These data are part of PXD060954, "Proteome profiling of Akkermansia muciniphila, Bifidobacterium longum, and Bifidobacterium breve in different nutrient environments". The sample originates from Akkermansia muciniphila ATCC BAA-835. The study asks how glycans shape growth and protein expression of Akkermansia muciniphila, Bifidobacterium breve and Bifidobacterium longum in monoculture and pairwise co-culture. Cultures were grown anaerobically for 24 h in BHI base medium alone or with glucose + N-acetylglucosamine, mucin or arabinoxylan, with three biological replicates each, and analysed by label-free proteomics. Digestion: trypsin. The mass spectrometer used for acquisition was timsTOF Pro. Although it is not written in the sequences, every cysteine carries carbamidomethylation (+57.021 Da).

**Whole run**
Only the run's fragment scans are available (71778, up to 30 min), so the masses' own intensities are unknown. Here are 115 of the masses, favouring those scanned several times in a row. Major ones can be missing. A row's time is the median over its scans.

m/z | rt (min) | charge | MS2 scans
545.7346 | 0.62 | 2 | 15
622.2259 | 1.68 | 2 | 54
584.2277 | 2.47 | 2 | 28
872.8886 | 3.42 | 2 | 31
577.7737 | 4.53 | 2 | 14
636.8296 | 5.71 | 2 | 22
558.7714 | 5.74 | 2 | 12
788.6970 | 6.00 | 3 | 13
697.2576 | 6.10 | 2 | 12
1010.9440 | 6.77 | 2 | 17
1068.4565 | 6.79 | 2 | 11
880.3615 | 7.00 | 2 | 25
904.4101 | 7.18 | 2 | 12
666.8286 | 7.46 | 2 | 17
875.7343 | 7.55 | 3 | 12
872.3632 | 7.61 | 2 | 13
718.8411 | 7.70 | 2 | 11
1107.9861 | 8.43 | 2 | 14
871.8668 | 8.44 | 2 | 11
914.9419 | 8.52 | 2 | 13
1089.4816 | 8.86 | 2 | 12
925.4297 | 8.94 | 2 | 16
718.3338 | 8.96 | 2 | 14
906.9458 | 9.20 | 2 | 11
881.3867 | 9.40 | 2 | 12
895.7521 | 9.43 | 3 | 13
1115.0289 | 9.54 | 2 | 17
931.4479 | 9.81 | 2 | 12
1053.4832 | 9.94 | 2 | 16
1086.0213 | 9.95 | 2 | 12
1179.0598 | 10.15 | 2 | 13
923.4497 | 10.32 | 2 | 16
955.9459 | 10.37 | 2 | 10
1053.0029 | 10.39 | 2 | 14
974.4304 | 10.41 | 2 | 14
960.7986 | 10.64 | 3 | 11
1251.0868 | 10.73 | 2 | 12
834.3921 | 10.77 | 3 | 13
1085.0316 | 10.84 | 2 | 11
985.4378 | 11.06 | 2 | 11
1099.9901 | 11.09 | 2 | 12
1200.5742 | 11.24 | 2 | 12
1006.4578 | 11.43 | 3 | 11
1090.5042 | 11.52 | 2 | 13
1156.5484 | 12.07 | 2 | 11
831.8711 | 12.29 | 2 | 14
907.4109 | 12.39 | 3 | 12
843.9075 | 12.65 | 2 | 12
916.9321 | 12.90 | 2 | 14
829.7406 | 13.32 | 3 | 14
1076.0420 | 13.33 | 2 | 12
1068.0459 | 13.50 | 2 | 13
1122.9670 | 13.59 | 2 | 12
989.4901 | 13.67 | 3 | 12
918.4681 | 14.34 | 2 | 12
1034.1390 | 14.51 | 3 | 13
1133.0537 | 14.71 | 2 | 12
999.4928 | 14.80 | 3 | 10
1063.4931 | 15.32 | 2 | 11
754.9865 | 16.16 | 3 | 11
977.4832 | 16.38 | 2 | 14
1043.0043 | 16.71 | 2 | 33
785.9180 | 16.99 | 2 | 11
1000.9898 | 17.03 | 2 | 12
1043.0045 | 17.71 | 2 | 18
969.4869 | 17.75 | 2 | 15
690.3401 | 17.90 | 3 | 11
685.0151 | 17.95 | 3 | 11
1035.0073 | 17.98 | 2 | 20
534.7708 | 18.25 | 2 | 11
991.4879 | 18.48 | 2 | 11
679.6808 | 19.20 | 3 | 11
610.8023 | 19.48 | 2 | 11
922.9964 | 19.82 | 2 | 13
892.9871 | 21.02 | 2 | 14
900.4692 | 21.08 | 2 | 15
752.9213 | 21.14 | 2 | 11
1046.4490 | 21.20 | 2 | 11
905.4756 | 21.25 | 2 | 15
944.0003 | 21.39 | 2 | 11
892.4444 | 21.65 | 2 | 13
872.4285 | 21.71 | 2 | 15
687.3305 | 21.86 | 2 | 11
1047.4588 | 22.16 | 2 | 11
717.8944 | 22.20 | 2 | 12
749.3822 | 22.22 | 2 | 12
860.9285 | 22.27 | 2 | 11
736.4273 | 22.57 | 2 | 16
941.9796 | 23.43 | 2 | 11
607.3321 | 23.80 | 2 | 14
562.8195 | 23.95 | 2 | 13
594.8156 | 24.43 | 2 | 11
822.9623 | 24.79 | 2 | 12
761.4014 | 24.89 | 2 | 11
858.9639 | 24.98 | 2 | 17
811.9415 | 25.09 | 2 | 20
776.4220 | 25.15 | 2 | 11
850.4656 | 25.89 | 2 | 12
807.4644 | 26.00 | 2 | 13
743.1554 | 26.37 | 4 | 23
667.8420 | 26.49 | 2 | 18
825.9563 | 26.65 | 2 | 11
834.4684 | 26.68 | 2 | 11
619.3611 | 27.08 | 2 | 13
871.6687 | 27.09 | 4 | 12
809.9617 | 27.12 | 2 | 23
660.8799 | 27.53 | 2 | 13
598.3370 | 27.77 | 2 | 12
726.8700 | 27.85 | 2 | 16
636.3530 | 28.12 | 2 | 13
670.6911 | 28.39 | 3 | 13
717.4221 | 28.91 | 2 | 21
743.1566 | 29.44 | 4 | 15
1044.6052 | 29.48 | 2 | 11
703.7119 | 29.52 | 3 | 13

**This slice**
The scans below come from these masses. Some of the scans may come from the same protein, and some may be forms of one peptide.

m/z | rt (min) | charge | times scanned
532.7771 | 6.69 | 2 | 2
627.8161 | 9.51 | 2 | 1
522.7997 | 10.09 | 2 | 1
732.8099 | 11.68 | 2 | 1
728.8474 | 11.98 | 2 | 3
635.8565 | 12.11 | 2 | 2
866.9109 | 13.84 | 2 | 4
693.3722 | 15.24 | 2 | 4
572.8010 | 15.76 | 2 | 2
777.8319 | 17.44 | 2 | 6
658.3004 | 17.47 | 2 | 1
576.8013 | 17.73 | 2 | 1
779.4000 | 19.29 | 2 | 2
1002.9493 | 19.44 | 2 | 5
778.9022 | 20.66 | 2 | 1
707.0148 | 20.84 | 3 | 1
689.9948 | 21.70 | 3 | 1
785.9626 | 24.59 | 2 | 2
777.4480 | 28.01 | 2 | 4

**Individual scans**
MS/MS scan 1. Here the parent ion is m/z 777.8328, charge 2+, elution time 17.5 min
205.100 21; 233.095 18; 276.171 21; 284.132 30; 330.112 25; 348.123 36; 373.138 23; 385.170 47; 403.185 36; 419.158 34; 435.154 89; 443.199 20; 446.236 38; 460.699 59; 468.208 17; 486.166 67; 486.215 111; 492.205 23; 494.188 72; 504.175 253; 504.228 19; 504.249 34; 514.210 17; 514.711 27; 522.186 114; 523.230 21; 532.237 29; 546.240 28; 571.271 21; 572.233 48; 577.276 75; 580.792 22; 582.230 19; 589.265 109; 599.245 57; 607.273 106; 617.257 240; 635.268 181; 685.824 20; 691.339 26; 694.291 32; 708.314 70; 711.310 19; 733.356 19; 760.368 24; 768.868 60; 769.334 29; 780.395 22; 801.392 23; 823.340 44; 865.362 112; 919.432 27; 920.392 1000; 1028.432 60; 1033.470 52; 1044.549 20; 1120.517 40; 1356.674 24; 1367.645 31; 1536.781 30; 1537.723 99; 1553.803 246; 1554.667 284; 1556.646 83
Best hit: MTDSSIPDMMAEAR, 99%
Protein: L-glutamate gamma-semialdehyde dehydrogenase (Amuc_2066, B2UPA5)
Annotation: 205.10 a2, 233.10 b2, 330.11 b3-H2O, 348.12 b3, 435.15 b4, 446.24 y4, 460.70 y8 2+, 494.19 a5, 504.18 b5-H2O, 522.19 b5, 577.28 y5, 607.27 a6, 617.26 b6-H2O, 635.27 b6, 708.31 y6, 823.34 y7, 920.39 y8, 1033.47 y9, 1120.52 y10

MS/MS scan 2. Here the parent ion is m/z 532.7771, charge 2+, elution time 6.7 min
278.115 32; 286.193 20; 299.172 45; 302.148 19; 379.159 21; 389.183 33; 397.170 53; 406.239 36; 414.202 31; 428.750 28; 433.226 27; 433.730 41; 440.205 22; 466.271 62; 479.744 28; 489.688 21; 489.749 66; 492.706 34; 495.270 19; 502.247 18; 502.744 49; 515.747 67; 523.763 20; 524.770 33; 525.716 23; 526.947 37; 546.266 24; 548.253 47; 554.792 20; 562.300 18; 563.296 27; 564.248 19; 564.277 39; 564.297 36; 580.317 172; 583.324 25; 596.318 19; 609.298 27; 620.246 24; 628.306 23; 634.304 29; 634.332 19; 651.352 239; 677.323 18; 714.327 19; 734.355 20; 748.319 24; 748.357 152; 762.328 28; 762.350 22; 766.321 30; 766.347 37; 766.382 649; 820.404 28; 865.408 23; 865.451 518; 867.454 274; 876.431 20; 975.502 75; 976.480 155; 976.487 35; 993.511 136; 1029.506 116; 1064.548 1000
Best hit: AQVDANYKR, 99%
Protein: L-glutamate gamma-semialdehyde dehydrogenase (Amuc_2066, B2UPA5)
Annotation: 278.12 internal NY, 286.19 y2-NH3, 299.17 b3, 397.17 b4-NH3, 414.20 b4, 433.23 y7 2+, 466.27 y3, 523.76 prec-H2O 2+, 563.30 y4-NH3, 580.32 y4, 634.33 y5-NH3, 651.35 y5, 762.35 b7, 766.38 y6, 865.45 y7, 975.50 y8-H2O, 976.49 y8-NH3, 993.51 y8, 1064.55 prec

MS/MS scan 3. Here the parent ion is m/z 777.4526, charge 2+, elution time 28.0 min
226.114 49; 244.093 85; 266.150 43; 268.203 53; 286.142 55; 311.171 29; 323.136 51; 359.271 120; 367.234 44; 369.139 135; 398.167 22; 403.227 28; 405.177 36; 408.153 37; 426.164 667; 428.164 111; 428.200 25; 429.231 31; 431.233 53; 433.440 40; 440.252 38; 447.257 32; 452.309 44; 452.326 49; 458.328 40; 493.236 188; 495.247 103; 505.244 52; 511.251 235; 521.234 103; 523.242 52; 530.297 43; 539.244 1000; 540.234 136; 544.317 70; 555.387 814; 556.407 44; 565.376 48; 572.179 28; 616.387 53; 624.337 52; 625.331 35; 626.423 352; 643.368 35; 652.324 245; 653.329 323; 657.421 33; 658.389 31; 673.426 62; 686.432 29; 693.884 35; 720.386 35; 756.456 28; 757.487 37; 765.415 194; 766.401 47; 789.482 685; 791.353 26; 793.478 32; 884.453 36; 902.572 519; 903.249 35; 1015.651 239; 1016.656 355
Best hit: [Gln->pyro-Glu]-QAADGLLLYAPVVLK, 99%
Protein: L-glutamate gamma-semialdehyde dehydrogenase (Amuc_2066, B2UPA5)
Annotation: 226.11 a3, 244.09 internal ADG, 359.27 y3, 367.23 internal APVV, 369.14 b4, 398.17 a5, 408.15 b5-H2O, 426.16 b5, 458.33 y4, 511.25 a6, 521.23 b6-H2O, 539.24 b6, 555.39 y5, 624.34 a7, 626.42 y6, 652.32 b7, 765.42 b8, 789.48 y7, 902.57 y8, 1015.65 y9

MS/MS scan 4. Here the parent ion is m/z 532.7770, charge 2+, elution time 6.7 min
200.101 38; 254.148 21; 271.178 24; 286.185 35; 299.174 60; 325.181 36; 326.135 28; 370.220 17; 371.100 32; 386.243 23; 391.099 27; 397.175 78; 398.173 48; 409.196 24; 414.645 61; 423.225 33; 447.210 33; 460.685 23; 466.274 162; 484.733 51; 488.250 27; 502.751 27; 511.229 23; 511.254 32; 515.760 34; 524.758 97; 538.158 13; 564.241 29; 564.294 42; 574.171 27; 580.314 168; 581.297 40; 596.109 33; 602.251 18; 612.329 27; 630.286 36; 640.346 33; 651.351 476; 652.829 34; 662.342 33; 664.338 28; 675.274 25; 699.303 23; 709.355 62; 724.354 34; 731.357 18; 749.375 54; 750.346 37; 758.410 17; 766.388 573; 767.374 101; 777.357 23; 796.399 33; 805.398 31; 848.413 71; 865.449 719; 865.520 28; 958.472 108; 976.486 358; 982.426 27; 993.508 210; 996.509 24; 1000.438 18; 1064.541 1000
The same precursor as scan 2 and at about the same time. The peaks in common include scan 2's b3, y3, y4, y5, y6, y7 and y8.
Best hit: AQVDANYKR, 99%
Protein: L-glutamate gamma-semialdehyde dehydrogenase (Amuc_2066, B2UPA5)
Annotation: 200.10 b2, 271.18 a3, 286.19 y2-NH3, 299.17 b3, 397.18 b4-NH3, 466.27 y3, 488.25 y8-H2O 2+, 580.31 y4, 651.35 y5, 766.39 y6, 848.41 y7-NH3, 865.45 y7, 976.49 y8-NH3, 993.51 y8, 1064.54 prec

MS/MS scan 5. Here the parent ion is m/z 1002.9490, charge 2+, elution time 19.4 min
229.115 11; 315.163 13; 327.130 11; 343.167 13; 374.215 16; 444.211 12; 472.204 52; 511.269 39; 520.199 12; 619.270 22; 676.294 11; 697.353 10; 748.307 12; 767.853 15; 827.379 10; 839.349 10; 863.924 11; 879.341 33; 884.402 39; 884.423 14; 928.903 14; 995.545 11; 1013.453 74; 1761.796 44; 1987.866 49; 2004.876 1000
Best hit: DQVEFEMLEGMANHQAR, 99%
Protein: L-glutamate gamma-semialdehyde dehydrogenase (Amuc_2066, B2UPA5)
Annotation: 315.16 a3, 343.17 b3, 374.22 y3, 472.20 b4, 511.27 y4, 619.27 b5, 748.31 b6, 827.38 y7, 879.34 b7, 884.42 y8, 1013.45 y9, 1761.80 y15, 2004.88 prec

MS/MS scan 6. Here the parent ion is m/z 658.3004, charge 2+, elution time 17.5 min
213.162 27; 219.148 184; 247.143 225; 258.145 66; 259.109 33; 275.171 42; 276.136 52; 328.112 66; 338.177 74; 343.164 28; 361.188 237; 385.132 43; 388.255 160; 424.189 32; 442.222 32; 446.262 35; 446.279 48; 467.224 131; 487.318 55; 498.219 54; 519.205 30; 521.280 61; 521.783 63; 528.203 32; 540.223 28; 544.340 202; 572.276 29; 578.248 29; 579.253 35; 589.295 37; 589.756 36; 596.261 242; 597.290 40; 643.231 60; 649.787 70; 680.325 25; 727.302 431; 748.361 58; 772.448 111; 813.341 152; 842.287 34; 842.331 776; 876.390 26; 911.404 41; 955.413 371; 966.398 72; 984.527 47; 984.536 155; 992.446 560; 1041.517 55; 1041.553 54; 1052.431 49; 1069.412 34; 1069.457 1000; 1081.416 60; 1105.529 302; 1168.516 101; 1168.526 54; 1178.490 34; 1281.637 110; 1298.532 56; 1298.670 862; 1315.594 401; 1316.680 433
Best hit: FVNLDMEEYR, 99%
Protein: L-glutamate gamma-semialdehyde dehydrogenase (Amuc_2066, B2UPA5)
Annotation: 219.15 a2, 247.14 b2, 338.18 y2, 361.19 b3, 467.22 y3, 572.28 b5-NH3, 578.25 y4-H2O, 589.30 b5, 596.26 y4, 649.79 prec-NH3 2+, 727.30 y5, 842.33 y6, 955.41 y7, 1052.43 y8-NH3, 1069.46 y8, 1168.53 y9, 1315.59 prec
Likely co-fragmented peptide: QFGPDDLGVIQK, charge 2, m/z 658.84; its peaks: 275.17 y2, 388.26 y3, 487.32 y4, 544.34 y5, 772.45 y7, 984.54 y9, 1041.55 y10

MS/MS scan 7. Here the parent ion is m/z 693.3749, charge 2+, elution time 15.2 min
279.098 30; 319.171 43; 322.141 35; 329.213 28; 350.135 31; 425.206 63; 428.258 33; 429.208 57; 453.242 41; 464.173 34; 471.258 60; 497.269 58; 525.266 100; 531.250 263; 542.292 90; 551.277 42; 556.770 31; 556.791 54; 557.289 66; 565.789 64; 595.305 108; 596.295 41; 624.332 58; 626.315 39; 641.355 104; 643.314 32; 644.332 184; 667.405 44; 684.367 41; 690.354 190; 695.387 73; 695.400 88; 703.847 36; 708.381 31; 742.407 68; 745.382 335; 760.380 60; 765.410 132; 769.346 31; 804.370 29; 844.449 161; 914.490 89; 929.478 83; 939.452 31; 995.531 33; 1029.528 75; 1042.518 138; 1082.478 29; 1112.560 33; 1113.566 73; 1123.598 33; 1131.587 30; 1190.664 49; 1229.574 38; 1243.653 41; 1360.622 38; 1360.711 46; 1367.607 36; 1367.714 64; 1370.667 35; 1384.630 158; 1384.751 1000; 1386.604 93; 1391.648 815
Best hit: AAITNAVTLPDGSR, 90%
Protein: L-glutamate gamma-semialdehyde dehydrogenase (Amuc_2066, B2UPA5)
Annotation: 319.17 y3, 453.24 b5-H2O, 471.26 b5, 525.27 b6-NH3, 531.25 y5, 542.29 b6, 556.79 y11-H2O 2+, 557.29 y11-H2O 2+ isotope, 565.79 y11 2+, 624.33 b7-NH3, 641.36 b7, 644.33 y6, 684.37 prec-H2O 2+, 742.41 b8, 745.38 y7, 844.45 y8, 1029.53 y10, 1112.56 y11-H2O, 1243.65 y12

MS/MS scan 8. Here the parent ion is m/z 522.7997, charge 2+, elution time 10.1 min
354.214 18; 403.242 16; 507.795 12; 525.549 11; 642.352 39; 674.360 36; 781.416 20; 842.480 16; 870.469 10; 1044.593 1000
Best hit: VFRPSSPVR, 90%
Protein: L-glutamate gamma-semialdehyde dehydrogenase (Amuc_2066, B2UPA5)
Annotation: 354.21 y3-NH3, 403.24 b3, 642.35 y6, 674.36 b6, 870.47 b8, 1044.59 prec

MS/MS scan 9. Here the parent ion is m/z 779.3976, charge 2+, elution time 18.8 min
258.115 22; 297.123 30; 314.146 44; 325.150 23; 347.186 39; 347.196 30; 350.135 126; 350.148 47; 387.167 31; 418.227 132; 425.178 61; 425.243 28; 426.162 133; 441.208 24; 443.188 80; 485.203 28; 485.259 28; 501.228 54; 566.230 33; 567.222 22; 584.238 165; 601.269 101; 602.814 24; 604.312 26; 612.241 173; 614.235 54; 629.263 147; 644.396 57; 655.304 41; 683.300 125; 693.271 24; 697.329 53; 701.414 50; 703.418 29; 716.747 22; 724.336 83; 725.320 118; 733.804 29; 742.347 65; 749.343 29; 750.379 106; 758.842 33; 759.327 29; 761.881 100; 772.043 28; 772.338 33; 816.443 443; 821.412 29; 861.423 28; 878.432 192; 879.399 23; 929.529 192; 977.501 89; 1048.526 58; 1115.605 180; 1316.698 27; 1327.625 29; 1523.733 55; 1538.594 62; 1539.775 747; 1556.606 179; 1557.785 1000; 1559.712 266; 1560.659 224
Best hit: QNAEWIN[Deamidated]GLIAAEK, 99%
Protein: L-glutamate gamma-semialdehyde dehydrogenase (Amuc_2066, B2UPA5)
Annotation: 297.12 b3-NH3, 314.15 b3, 347.20 y3, 387.17 internal AEW, 418.23 y4, 425.18 b4-H2O, 426.16 b4-NH3, 443.19 b4, 601.27 a5, 612.24 b5-NH3, 629.26 b5, 644.40 y6, 701.41 y7, 724.34 b6-H2O, 725.32 b6-NH3, 742.35 b6, 816.44 y8, 929.53 y9, 1115.61 y10, 1557.79 prec

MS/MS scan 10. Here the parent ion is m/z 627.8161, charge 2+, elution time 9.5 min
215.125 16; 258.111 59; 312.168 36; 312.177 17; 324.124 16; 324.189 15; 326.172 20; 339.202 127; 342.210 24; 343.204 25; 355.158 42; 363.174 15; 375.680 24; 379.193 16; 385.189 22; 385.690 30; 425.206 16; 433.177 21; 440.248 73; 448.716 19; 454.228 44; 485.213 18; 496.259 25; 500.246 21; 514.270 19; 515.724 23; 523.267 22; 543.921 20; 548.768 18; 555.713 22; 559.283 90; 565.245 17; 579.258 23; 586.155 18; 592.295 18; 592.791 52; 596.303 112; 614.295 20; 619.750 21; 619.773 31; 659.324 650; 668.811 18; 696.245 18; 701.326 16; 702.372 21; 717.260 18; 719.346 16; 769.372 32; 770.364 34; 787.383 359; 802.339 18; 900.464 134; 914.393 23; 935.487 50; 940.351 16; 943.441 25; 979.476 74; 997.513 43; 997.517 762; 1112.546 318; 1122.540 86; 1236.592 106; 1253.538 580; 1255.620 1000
Best hit: AADPIQPSHYR, 98%
Protein: L-glutamate gamma-semialdehyde dehydrogenase (Amuc_2066, B2UPA5)
Annotation: 258.11 b3, 326.17 internal DPI, 339.20 internal PIQ, 355.16 b4, 385.19 y6-H2O 2+, 454.23 internal DPIQ, 485.21 internal PSHY, 592.30 y10 2+, 596.30 b6, 659.32 y5, 769.37 y6-H2O, 770.36 y6-NH3, 787.38 y6, 900.46 y7, 997.52 y8, 1112.55 y9

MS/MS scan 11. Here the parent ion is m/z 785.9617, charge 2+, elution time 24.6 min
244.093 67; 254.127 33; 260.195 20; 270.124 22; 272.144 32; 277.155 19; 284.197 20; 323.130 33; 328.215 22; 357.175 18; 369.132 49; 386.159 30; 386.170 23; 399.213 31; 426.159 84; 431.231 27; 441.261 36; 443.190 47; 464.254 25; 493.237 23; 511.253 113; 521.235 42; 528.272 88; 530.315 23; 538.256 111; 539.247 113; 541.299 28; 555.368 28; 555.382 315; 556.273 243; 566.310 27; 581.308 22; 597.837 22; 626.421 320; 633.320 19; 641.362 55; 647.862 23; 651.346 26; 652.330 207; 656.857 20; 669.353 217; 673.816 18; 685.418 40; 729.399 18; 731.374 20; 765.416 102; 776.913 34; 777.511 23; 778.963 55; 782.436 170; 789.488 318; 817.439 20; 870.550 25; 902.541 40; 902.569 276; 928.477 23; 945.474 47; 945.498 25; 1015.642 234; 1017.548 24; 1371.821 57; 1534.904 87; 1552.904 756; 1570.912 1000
Against scan 3, this peptide measures about 17.02 Da heavier. The peaks in common include scan 3's y5, y6, y7, y8 and y9. Shifted by that mass: that scan's b5 to 443.19, b6 to 556.27, b7 to 669.35, b8 to 782.44.
Best hit: QAADGLLLYAPVVLK, 99%
Protein: L-glutamate gamma-semialdehyde dehydrogenase (Amuc_2066, B2UPA5)
Annotation: 244.09 internal ADG, 260.20 y2, 277.16 internal LY, 284.20 internal GLL, 357.18 internal ADGL, 386.17 b4, 426.16 b5-NH3, 431.23 internal YAPV, 443.19 b5, 528.27 a6, 538.26 b6-H2O, 539.25 b6-NH3, 555.38 y5, 556.27 b6, 626.42 y6, 641.36 a7, 651.35 b7-H2O, 652.33 b7-NH3, 669.35 b7, 765.42 b8-NH3, 782.44 b8, 789.49 y7, 902.57 y8, 928.48 b9-NH3, 945.50 b9, 1015.64 y9, 1371.82 y13, 1570.91 prec

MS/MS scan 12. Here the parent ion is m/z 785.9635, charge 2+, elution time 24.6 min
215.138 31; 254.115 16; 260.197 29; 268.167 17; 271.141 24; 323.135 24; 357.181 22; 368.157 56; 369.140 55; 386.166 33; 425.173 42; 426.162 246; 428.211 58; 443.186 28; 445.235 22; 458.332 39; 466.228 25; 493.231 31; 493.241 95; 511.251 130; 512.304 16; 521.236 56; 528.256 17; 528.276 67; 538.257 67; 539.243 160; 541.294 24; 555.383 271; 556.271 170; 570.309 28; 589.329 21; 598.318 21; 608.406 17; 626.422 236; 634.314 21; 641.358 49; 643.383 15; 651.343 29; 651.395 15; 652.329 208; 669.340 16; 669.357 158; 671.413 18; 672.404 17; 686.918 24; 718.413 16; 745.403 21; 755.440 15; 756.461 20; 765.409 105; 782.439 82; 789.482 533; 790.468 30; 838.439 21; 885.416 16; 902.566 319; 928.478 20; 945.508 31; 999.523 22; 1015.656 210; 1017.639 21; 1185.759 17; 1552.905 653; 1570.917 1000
Same precursor as scan 11 and at about the same time. The peaks in common include scan 11's b8, b9, y2, y5, y6, y7, y8 and y9.
Best hit: QAADGLLLYAPVVLK, 99%
Protein: L-glutamate gamma-semialdehyde dehydrogenase (Amuc_2066, B2UPA5)
Annotation: 254.12 b3-NH3, 260.20 y2, 268.17 internal APV, 271.14 b3, 368.16 b4-H2O, 369.14 b4-NH3, 386.17 b4, 425.17 b5-H2O, 426.16 b5-NH3, 443.19 b5, 458.33 y4, 528.28 a6, 538.26 b6-H2O, 539.24 b6-NH3, 555.38 y5, 556.27 b6, 626.42 y6, 641.36 a7, 651.34 b7-H2O, 652.33 b7-NH3, 669.36 b7, 765.41 b8-NH3, 782.44 b8, 789.48 y7, 902.57 y8, 928.48 b9-NH3, 945.51 b9, 999.52 b10-NH3, 1015.66 y9, 1185.76 y11, 1570.92 prec

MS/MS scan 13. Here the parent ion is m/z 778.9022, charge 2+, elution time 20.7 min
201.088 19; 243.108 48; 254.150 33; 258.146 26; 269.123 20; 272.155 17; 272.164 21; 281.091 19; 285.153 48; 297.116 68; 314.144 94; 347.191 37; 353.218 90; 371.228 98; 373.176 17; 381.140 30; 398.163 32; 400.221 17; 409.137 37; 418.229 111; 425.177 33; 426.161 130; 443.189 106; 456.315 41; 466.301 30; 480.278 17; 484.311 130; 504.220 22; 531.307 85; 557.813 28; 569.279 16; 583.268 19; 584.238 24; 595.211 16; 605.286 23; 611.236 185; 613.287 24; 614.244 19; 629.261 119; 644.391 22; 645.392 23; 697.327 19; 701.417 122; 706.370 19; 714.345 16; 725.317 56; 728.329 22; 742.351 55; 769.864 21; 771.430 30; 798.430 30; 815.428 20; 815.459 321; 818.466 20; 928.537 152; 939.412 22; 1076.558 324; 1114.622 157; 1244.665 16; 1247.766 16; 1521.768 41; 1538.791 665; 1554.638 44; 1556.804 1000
Relative to scan 9, this peptide measures about 0.99 Da lighter. Shared peaks include scan 9's b3, b4, b5, b6, y3, y4, y6 and y7. Moved by the same mass: scan 9's y8 to 815.46, y9 to 928.54, y10 to 1114.62.
Best hit: QNAEWINGLIAAEK, 99%
Protein: L-glutamate gamma-semialdehyde dehydrogenase (Amuc_2066, B2UPA5)
Annotation: 243.11 b2, 258.15 y2-H2O, 285.15 internal ING, 297.12 b3-NH3, 314.14 b3, 347.19 y3, 400.22 y4-H2O, 418.23 y4, 425.18 b4-H2O, 426.16 b4-NH3, 443.19 b4, 531.31 y5, 557.81 y10 2+, 629.26 b5, 644.39 y6, 701.42 y7, 706.37 y13-NH3 2+, 725.32 b6-NH3, 742.35 b6, 798.43 y8-NH3, 815.46 y8, 928.54 y9, 1114.62 y10, 1556.80 prec

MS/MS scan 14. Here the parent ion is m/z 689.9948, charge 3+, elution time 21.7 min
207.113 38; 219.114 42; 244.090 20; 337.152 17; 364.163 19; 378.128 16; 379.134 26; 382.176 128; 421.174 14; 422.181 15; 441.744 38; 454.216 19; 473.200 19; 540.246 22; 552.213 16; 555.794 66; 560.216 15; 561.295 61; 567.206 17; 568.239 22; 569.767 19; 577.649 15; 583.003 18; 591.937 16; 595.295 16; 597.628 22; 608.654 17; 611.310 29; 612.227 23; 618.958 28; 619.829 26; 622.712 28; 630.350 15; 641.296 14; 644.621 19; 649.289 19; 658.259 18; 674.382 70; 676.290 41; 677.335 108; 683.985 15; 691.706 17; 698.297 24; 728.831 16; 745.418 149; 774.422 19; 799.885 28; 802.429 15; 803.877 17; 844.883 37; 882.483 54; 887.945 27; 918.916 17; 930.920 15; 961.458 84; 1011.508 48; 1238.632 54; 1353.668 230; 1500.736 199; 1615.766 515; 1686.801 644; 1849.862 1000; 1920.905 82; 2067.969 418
Best hit: FAYADFDQVEHALVTADR, 99%
Protein: L-glutamate gamma-semialdehyde dehydrogenase (Amuc_2066, B2UPA5)
Annotation: 219.11 b2, 244.09 internal DQ, 364.16 b3-H2O, 378.13 internal DFD, 382.18 b3, 441.74 y8 2+, 540.25 a5, 555.79 y10 2+, 561.30 y5, 568.24 b5, 611.31 y11-NH3 2+, 619.83 y11 2+, 674.38 y6, 677.34 y12 2+, 683.99 prec-H2O 3+, 745.42 y7, 799.89 y14-NH3 2+, 803.88 b14 2+, 882.48 y8, 1011.51 y9, 1238.63 y11, 1353.67 y12, 1500.74 y13, 1615.77 y14, 1686.80 y15, 1849.86 y16, 1920.91 y17, 2067.97 prec

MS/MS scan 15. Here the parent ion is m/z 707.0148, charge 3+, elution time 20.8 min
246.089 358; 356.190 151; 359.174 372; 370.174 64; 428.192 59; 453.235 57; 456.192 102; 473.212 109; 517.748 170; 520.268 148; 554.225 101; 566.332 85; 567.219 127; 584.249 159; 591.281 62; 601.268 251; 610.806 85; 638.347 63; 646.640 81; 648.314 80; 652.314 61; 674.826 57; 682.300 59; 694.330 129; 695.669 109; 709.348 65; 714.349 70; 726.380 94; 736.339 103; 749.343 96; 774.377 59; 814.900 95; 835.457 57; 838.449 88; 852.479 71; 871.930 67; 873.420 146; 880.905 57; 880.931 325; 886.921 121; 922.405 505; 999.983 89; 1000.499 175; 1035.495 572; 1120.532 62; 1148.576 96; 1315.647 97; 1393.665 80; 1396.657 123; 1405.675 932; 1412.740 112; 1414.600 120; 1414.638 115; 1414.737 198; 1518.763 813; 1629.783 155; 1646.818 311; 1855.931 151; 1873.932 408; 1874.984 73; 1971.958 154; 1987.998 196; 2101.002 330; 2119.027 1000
Best hit: MNINQLGEAILGESEAHHR, 99%
Protein: L-glutamate gamma-semialdehyde dehydrogenase (Amuc_2066, B2UPA5)
Annotation: 246.09 b2, 356.19 internal INQ, 359.17 b3, 456.19 b4-NH3, 473.21 b4, 520.27 y4, 584.25 b5-NH3, 601.27 b5, 674.83 y12 2+, 694.33 y13-H2O 2+, 714.35 b6, 736.34 y6, 814.90 y15-H2O 2+, 871.93 y16-H2O 2+, 880.93 y16 2+, 922.41 y8, 1035.50 y9, 1148.58 y10, 1405.68 y13, 1518.76 y14, 1629.78 y15-NH3, 1646.82 y15, 1855.93 y17-H2O, 1873.93 y17, 1988.00 y18, 2119.03 prec

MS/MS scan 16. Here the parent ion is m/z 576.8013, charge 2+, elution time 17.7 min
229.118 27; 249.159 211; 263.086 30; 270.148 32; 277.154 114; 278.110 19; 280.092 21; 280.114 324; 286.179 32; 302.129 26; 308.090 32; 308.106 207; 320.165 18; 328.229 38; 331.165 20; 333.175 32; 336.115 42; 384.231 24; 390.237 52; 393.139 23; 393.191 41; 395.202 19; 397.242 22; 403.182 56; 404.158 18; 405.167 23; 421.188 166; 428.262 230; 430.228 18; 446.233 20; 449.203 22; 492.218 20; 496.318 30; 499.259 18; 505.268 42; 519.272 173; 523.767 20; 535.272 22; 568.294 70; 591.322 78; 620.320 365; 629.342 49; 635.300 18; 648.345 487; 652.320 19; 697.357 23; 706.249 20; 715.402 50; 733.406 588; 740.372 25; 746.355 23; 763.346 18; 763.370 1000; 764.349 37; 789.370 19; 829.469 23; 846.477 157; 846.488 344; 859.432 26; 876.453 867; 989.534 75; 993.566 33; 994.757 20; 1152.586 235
Best hit: YLLDGYGVPR, 90%
Protein: L-glutamate gamma-semialdehyde dehydrogenase (Amuc_2066, B2UPA5)
Annotation: 229.12 internal LD, 249.16 a2, 277.15 b2, 278.11 internal GYG, 336.12 internal DGY, 390.24 b3, 393.14 internal DGYG, 428.26 y4, 449.20 internal LDGY, 505.27 b4, 568.29 prec-NH3 2+, 591.32 y5, 648.35 y6, 763.37 y7, 859.43 y8-NH3, 876.45 y8, 989.53 y9

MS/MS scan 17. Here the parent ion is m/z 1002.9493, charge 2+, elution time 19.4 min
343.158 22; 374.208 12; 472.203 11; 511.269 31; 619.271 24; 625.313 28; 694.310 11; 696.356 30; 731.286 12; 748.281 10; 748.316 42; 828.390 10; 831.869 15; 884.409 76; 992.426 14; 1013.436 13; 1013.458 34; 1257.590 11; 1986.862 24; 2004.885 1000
Same precursor as scan 5 and at about the same time. Shared peaks include scan 5's b3, b4, b5, b6, y3, y4, y8 and y9.
Best hit: DQVEFEMLEGMANHQAR, 99%
Protein: L-glutamate gamma-semialdehyde dehydrogenase (Amuc_2066, B2UPA5)
Annotation: 343.16 b3, 374.21 y3, 472.20 b4, 511.27 y4, 619.27 b5, 625.31 y5, 696.36 y6, 731.29 b6-NH3, 748.32 b6, 831.87 y14 2+, 884.41 y8, 992.43 b8, 1013.46 y9, 1257.59 y11, 2004.89 prec

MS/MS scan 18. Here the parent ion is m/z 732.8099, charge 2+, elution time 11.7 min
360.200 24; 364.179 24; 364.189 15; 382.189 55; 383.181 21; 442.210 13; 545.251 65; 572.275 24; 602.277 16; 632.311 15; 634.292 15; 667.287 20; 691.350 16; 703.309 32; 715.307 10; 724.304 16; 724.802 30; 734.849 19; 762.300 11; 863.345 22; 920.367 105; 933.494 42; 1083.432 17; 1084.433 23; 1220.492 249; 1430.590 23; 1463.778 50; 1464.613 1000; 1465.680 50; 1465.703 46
Best hit: MLHYGCMPDNAR, 99%
Protein: L-glutamate gamma-semialdehyde dehydrogenase (Amuc_2066, B2UPA5)
Annotation: 360.20 y3, 364.18 b3-H2O, 382.19 b3, 545.25 b4, 572.28 y5, 602.28 b5, 667.29 y11 2+, 703.31 y6, 724.30 prec-NH3 2+, 762.30 b6, 863.35 y7, 920.37 y8, 1083.43 y9, 1220.49 y10, 1464.61 prec

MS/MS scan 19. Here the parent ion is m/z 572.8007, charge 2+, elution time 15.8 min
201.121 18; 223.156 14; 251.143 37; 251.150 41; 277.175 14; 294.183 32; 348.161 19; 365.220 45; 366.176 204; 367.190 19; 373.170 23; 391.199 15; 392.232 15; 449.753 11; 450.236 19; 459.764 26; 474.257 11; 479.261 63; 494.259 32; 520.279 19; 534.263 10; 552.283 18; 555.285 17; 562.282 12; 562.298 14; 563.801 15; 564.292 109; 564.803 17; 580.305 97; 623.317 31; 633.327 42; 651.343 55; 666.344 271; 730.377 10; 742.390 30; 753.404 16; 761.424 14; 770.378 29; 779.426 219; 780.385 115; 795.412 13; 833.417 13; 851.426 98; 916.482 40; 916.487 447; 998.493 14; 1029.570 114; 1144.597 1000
Best hit: DLHLTAEAFK, 99%
Protein: L-glutamate gamma-semialdehyde dehydrogenase (Amuc_2066, B2UPA5)
Annotation: 201.12 a2, 223.16 internal LH-CO, 251.15 internal LH, 294.18 y2, 348.16 b3-H2O, 365.22 y3, 366.18 b3, 373.17 internal TAEA, 450.24 y8-NH3 2+, 479.26 b4, 494.26 y4, 562.30 b5-H2O, 563.80 prec-H2O 2+, 564.29 prec-NH3 2+, 580.31 b5, 633.33 b6-H2O, 651.34 b6, 666.34 y6, 761.42 y7-H2O, 779.43 y7, 780.39 b7, 833.42 b8-H2O, 851.43 b8, 916.49 y8, 998.49 b9, 1029.57 y9, 1144.60 prec

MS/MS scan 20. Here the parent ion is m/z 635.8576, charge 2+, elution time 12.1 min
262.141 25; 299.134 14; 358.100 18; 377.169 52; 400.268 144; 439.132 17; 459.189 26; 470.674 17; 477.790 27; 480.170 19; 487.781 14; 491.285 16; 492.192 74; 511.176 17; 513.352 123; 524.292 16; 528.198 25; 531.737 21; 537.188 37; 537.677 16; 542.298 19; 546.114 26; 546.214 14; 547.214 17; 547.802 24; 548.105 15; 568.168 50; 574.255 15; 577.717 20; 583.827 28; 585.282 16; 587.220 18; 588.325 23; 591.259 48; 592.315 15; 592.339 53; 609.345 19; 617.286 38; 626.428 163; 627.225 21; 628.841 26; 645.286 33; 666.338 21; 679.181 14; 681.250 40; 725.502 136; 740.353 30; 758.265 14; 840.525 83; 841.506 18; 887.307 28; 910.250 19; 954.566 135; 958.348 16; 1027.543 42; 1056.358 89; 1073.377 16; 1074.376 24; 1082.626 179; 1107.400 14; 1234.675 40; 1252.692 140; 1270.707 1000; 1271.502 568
Best hit: no confident match

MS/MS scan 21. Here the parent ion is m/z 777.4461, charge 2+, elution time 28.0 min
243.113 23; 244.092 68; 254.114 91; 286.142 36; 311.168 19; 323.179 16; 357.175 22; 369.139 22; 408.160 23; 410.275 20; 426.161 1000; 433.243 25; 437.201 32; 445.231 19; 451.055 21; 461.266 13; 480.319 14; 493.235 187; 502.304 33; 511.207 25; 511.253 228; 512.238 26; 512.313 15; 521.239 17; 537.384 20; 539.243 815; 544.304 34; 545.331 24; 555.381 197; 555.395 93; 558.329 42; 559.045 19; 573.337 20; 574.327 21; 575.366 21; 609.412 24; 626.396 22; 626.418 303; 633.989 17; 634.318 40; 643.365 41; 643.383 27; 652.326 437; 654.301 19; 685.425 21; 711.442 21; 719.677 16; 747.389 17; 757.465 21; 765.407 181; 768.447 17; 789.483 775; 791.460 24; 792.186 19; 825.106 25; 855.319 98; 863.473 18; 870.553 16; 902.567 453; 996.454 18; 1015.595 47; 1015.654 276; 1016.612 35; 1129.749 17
The same precursor as scan 3 and at about the same time. The peaks in common include scan 3's b6, b7, b8, y5, y6, y7, y8 and y9.
Best hit: [Gln->pyro-Glu]-QAADGLLLYAPVVLK, 99%
Protein: L-glutamate gamma-semialdehyde dehydrogenase (Amuc_2066, B2UPA5)
Annotation: 244.09 internal ADG, 254.11 b3, 357.18 internal ADGL, 369.14 b4, 426.16 b5, 521.24 b6-H2O, 539.24 b6, 555.38 y5, 626.42 y6, 634.32 b7-H2O, 652.33 b7, 747.39 b8-H2O, 765.41 b8, 768.45 prec-H2O 2+, 789.48 y7, 902.57 y8, 1015.65 y9

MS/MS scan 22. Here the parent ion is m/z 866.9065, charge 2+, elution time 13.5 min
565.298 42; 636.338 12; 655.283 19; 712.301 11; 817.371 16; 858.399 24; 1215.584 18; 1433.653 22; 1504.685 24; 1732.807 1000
Best hit: VEASMHGWAQAPYGTK, 99%
Protein: L-glutamate gamma-semialdehyde dehydrogenase (Amuc_2066, B2UPA5)
Annotation: 565.30 y5, 636.34 y6, 655.28 b6, 712.30 b7, 817.37 y15 2+, 858.40 prec-NH3 2+, 1215.58 y11, 1433.65 y13, 1504.69 y14, 1732.81 prec

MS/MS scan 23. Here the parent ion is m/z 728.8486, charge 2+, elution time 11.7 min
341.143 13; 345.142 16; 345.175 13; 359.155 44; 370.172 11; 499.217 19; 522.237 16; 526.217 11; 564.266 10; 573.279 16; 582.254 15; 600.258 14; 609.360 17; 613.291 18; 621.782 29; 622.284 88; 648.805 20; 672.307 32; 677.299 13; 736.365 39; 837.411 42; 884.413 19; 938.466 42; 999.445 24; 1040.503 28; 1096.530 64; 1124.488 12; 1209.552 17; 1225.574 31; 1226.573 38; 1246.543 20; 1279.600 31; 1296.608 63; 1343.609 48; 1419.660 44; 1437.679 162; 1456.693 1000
Best hit: LTDKDCDYISVK, 90%
Protein: L-glutamate gamma-semialdehyde dehydrogenase (Amuc_2066, B2UPA5)
Annotation: 564.27 y9 2+, 573.28 b5, 609.36 y5, 621.78 y10 2+, 672.31 y11 2+, 884.41 y7, 999.45 y8, 1124.49 b9, 1343.61 y11, 1456.69 prec

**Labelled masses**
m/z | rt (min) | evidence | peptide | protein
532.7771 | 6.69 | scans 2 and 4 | AQVDANYKR | L-glutamate gamma-semialdehyde dehydrogenase (B2UPA5)
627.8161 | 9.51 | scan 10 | AADPIQPSHYR | L-glutamate gamma-semialdehyde dehydrogenase (B2UPA5)
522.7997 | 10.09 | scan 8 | VFRPSSPVR | L-glutamate gamma-semialdehyde dehydrogenase (B2UPA5)
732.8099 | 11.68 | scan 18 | MLHYGCMPDNAR | L-glutamate gamma-semialdehyde dehydrogenase (B2UPA5)
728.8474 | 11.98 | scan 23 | LTDKDCDYISVK | L-glutamate gamma-semialdehyde dehydrogenase (B2UPA5)
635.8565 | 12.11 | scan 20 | unlabelled | -
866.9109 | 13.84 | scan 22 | VEASMHGWAQAPYGTK | L-glutamate gamma-semialdehyde dehydrogenase (B2UPA5)
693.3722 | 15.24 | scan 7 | AAITNAVTLPDGSR | L-glutamate gamma-semialdehyde dehydrogenase (B2UPA5)
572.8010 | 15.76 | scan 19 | DLHLTAEAFK | L-glutamate gamma-semialdehyde dehydrogenase (B2UPA5)
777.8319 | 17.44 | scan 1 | MTDSSIPDMMAEAR | L-glutamate gamma-semialdehyde dehydrogenase (B2UPA5)
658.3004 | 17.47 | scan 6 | FVNLDMEEYR | L-glutamate gamma-semialdehyde dehydrogenase (B2UPA5)
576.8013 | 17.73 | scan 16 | YLLDGYGVPR | L-glutamate gamma-semialdehyde dehydrogenase (B2UPA5)
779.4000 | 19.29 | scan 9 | QNAEWIN[Deamidated]GLIAAEK | L-glutamate gamma-semialdehyde dehydrogenase (B2UPA5)
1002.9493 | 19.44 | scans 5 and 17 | DQVEFEMLEGMANHQAR | L-glutamate gamma-semialdehyde dehydrogenase (B2UPA5)
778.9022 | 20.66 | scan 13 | QNAEWINGLIAAEK | L-glutamate gamma-semialdehyde dehydrogenase (B2UPA5)
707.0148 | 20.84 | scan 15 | MNINQLGEAILGESEAHHR | L-glutamate gamma-semialdehyde dehydrogenase (B2UPA5)
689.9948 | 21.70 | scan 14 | FAYADFDQVEHALVTADR | L-glutamate gamma-semialdehyde dehydrogenase (B2UPA5)
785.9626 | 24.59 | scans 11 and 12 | QAADGLLLYAPVVLK | L-glutamate gamma-semialdehyde dehydrogenase (B2UPA5)
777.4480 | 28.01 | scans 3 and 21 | [Gln->pyro-Glu]-QAADGLLLYAPVVLK | L-glutamate gamma-semialdehyde dehydrogenase (B2UPA5)

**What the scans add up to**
- Scans 1, 2, 3, 4, 5, 6, 7, 8, 9, 10, 11, 12, 13, 14, 15, 16, 17, 18, 19, 21, 22 and 23: 16 peptides of L-glutamate gamma-semialdehyde dehydrogenase (Amuc_2066, B2UPA5). These scans cover residues 1-14, 73-81, 88-97, 159-177, 185-196, 226-239, 243-262, 323-359, 387-403, 407-421, 486-496, 511-524 and 561-578 of its 1193 residues.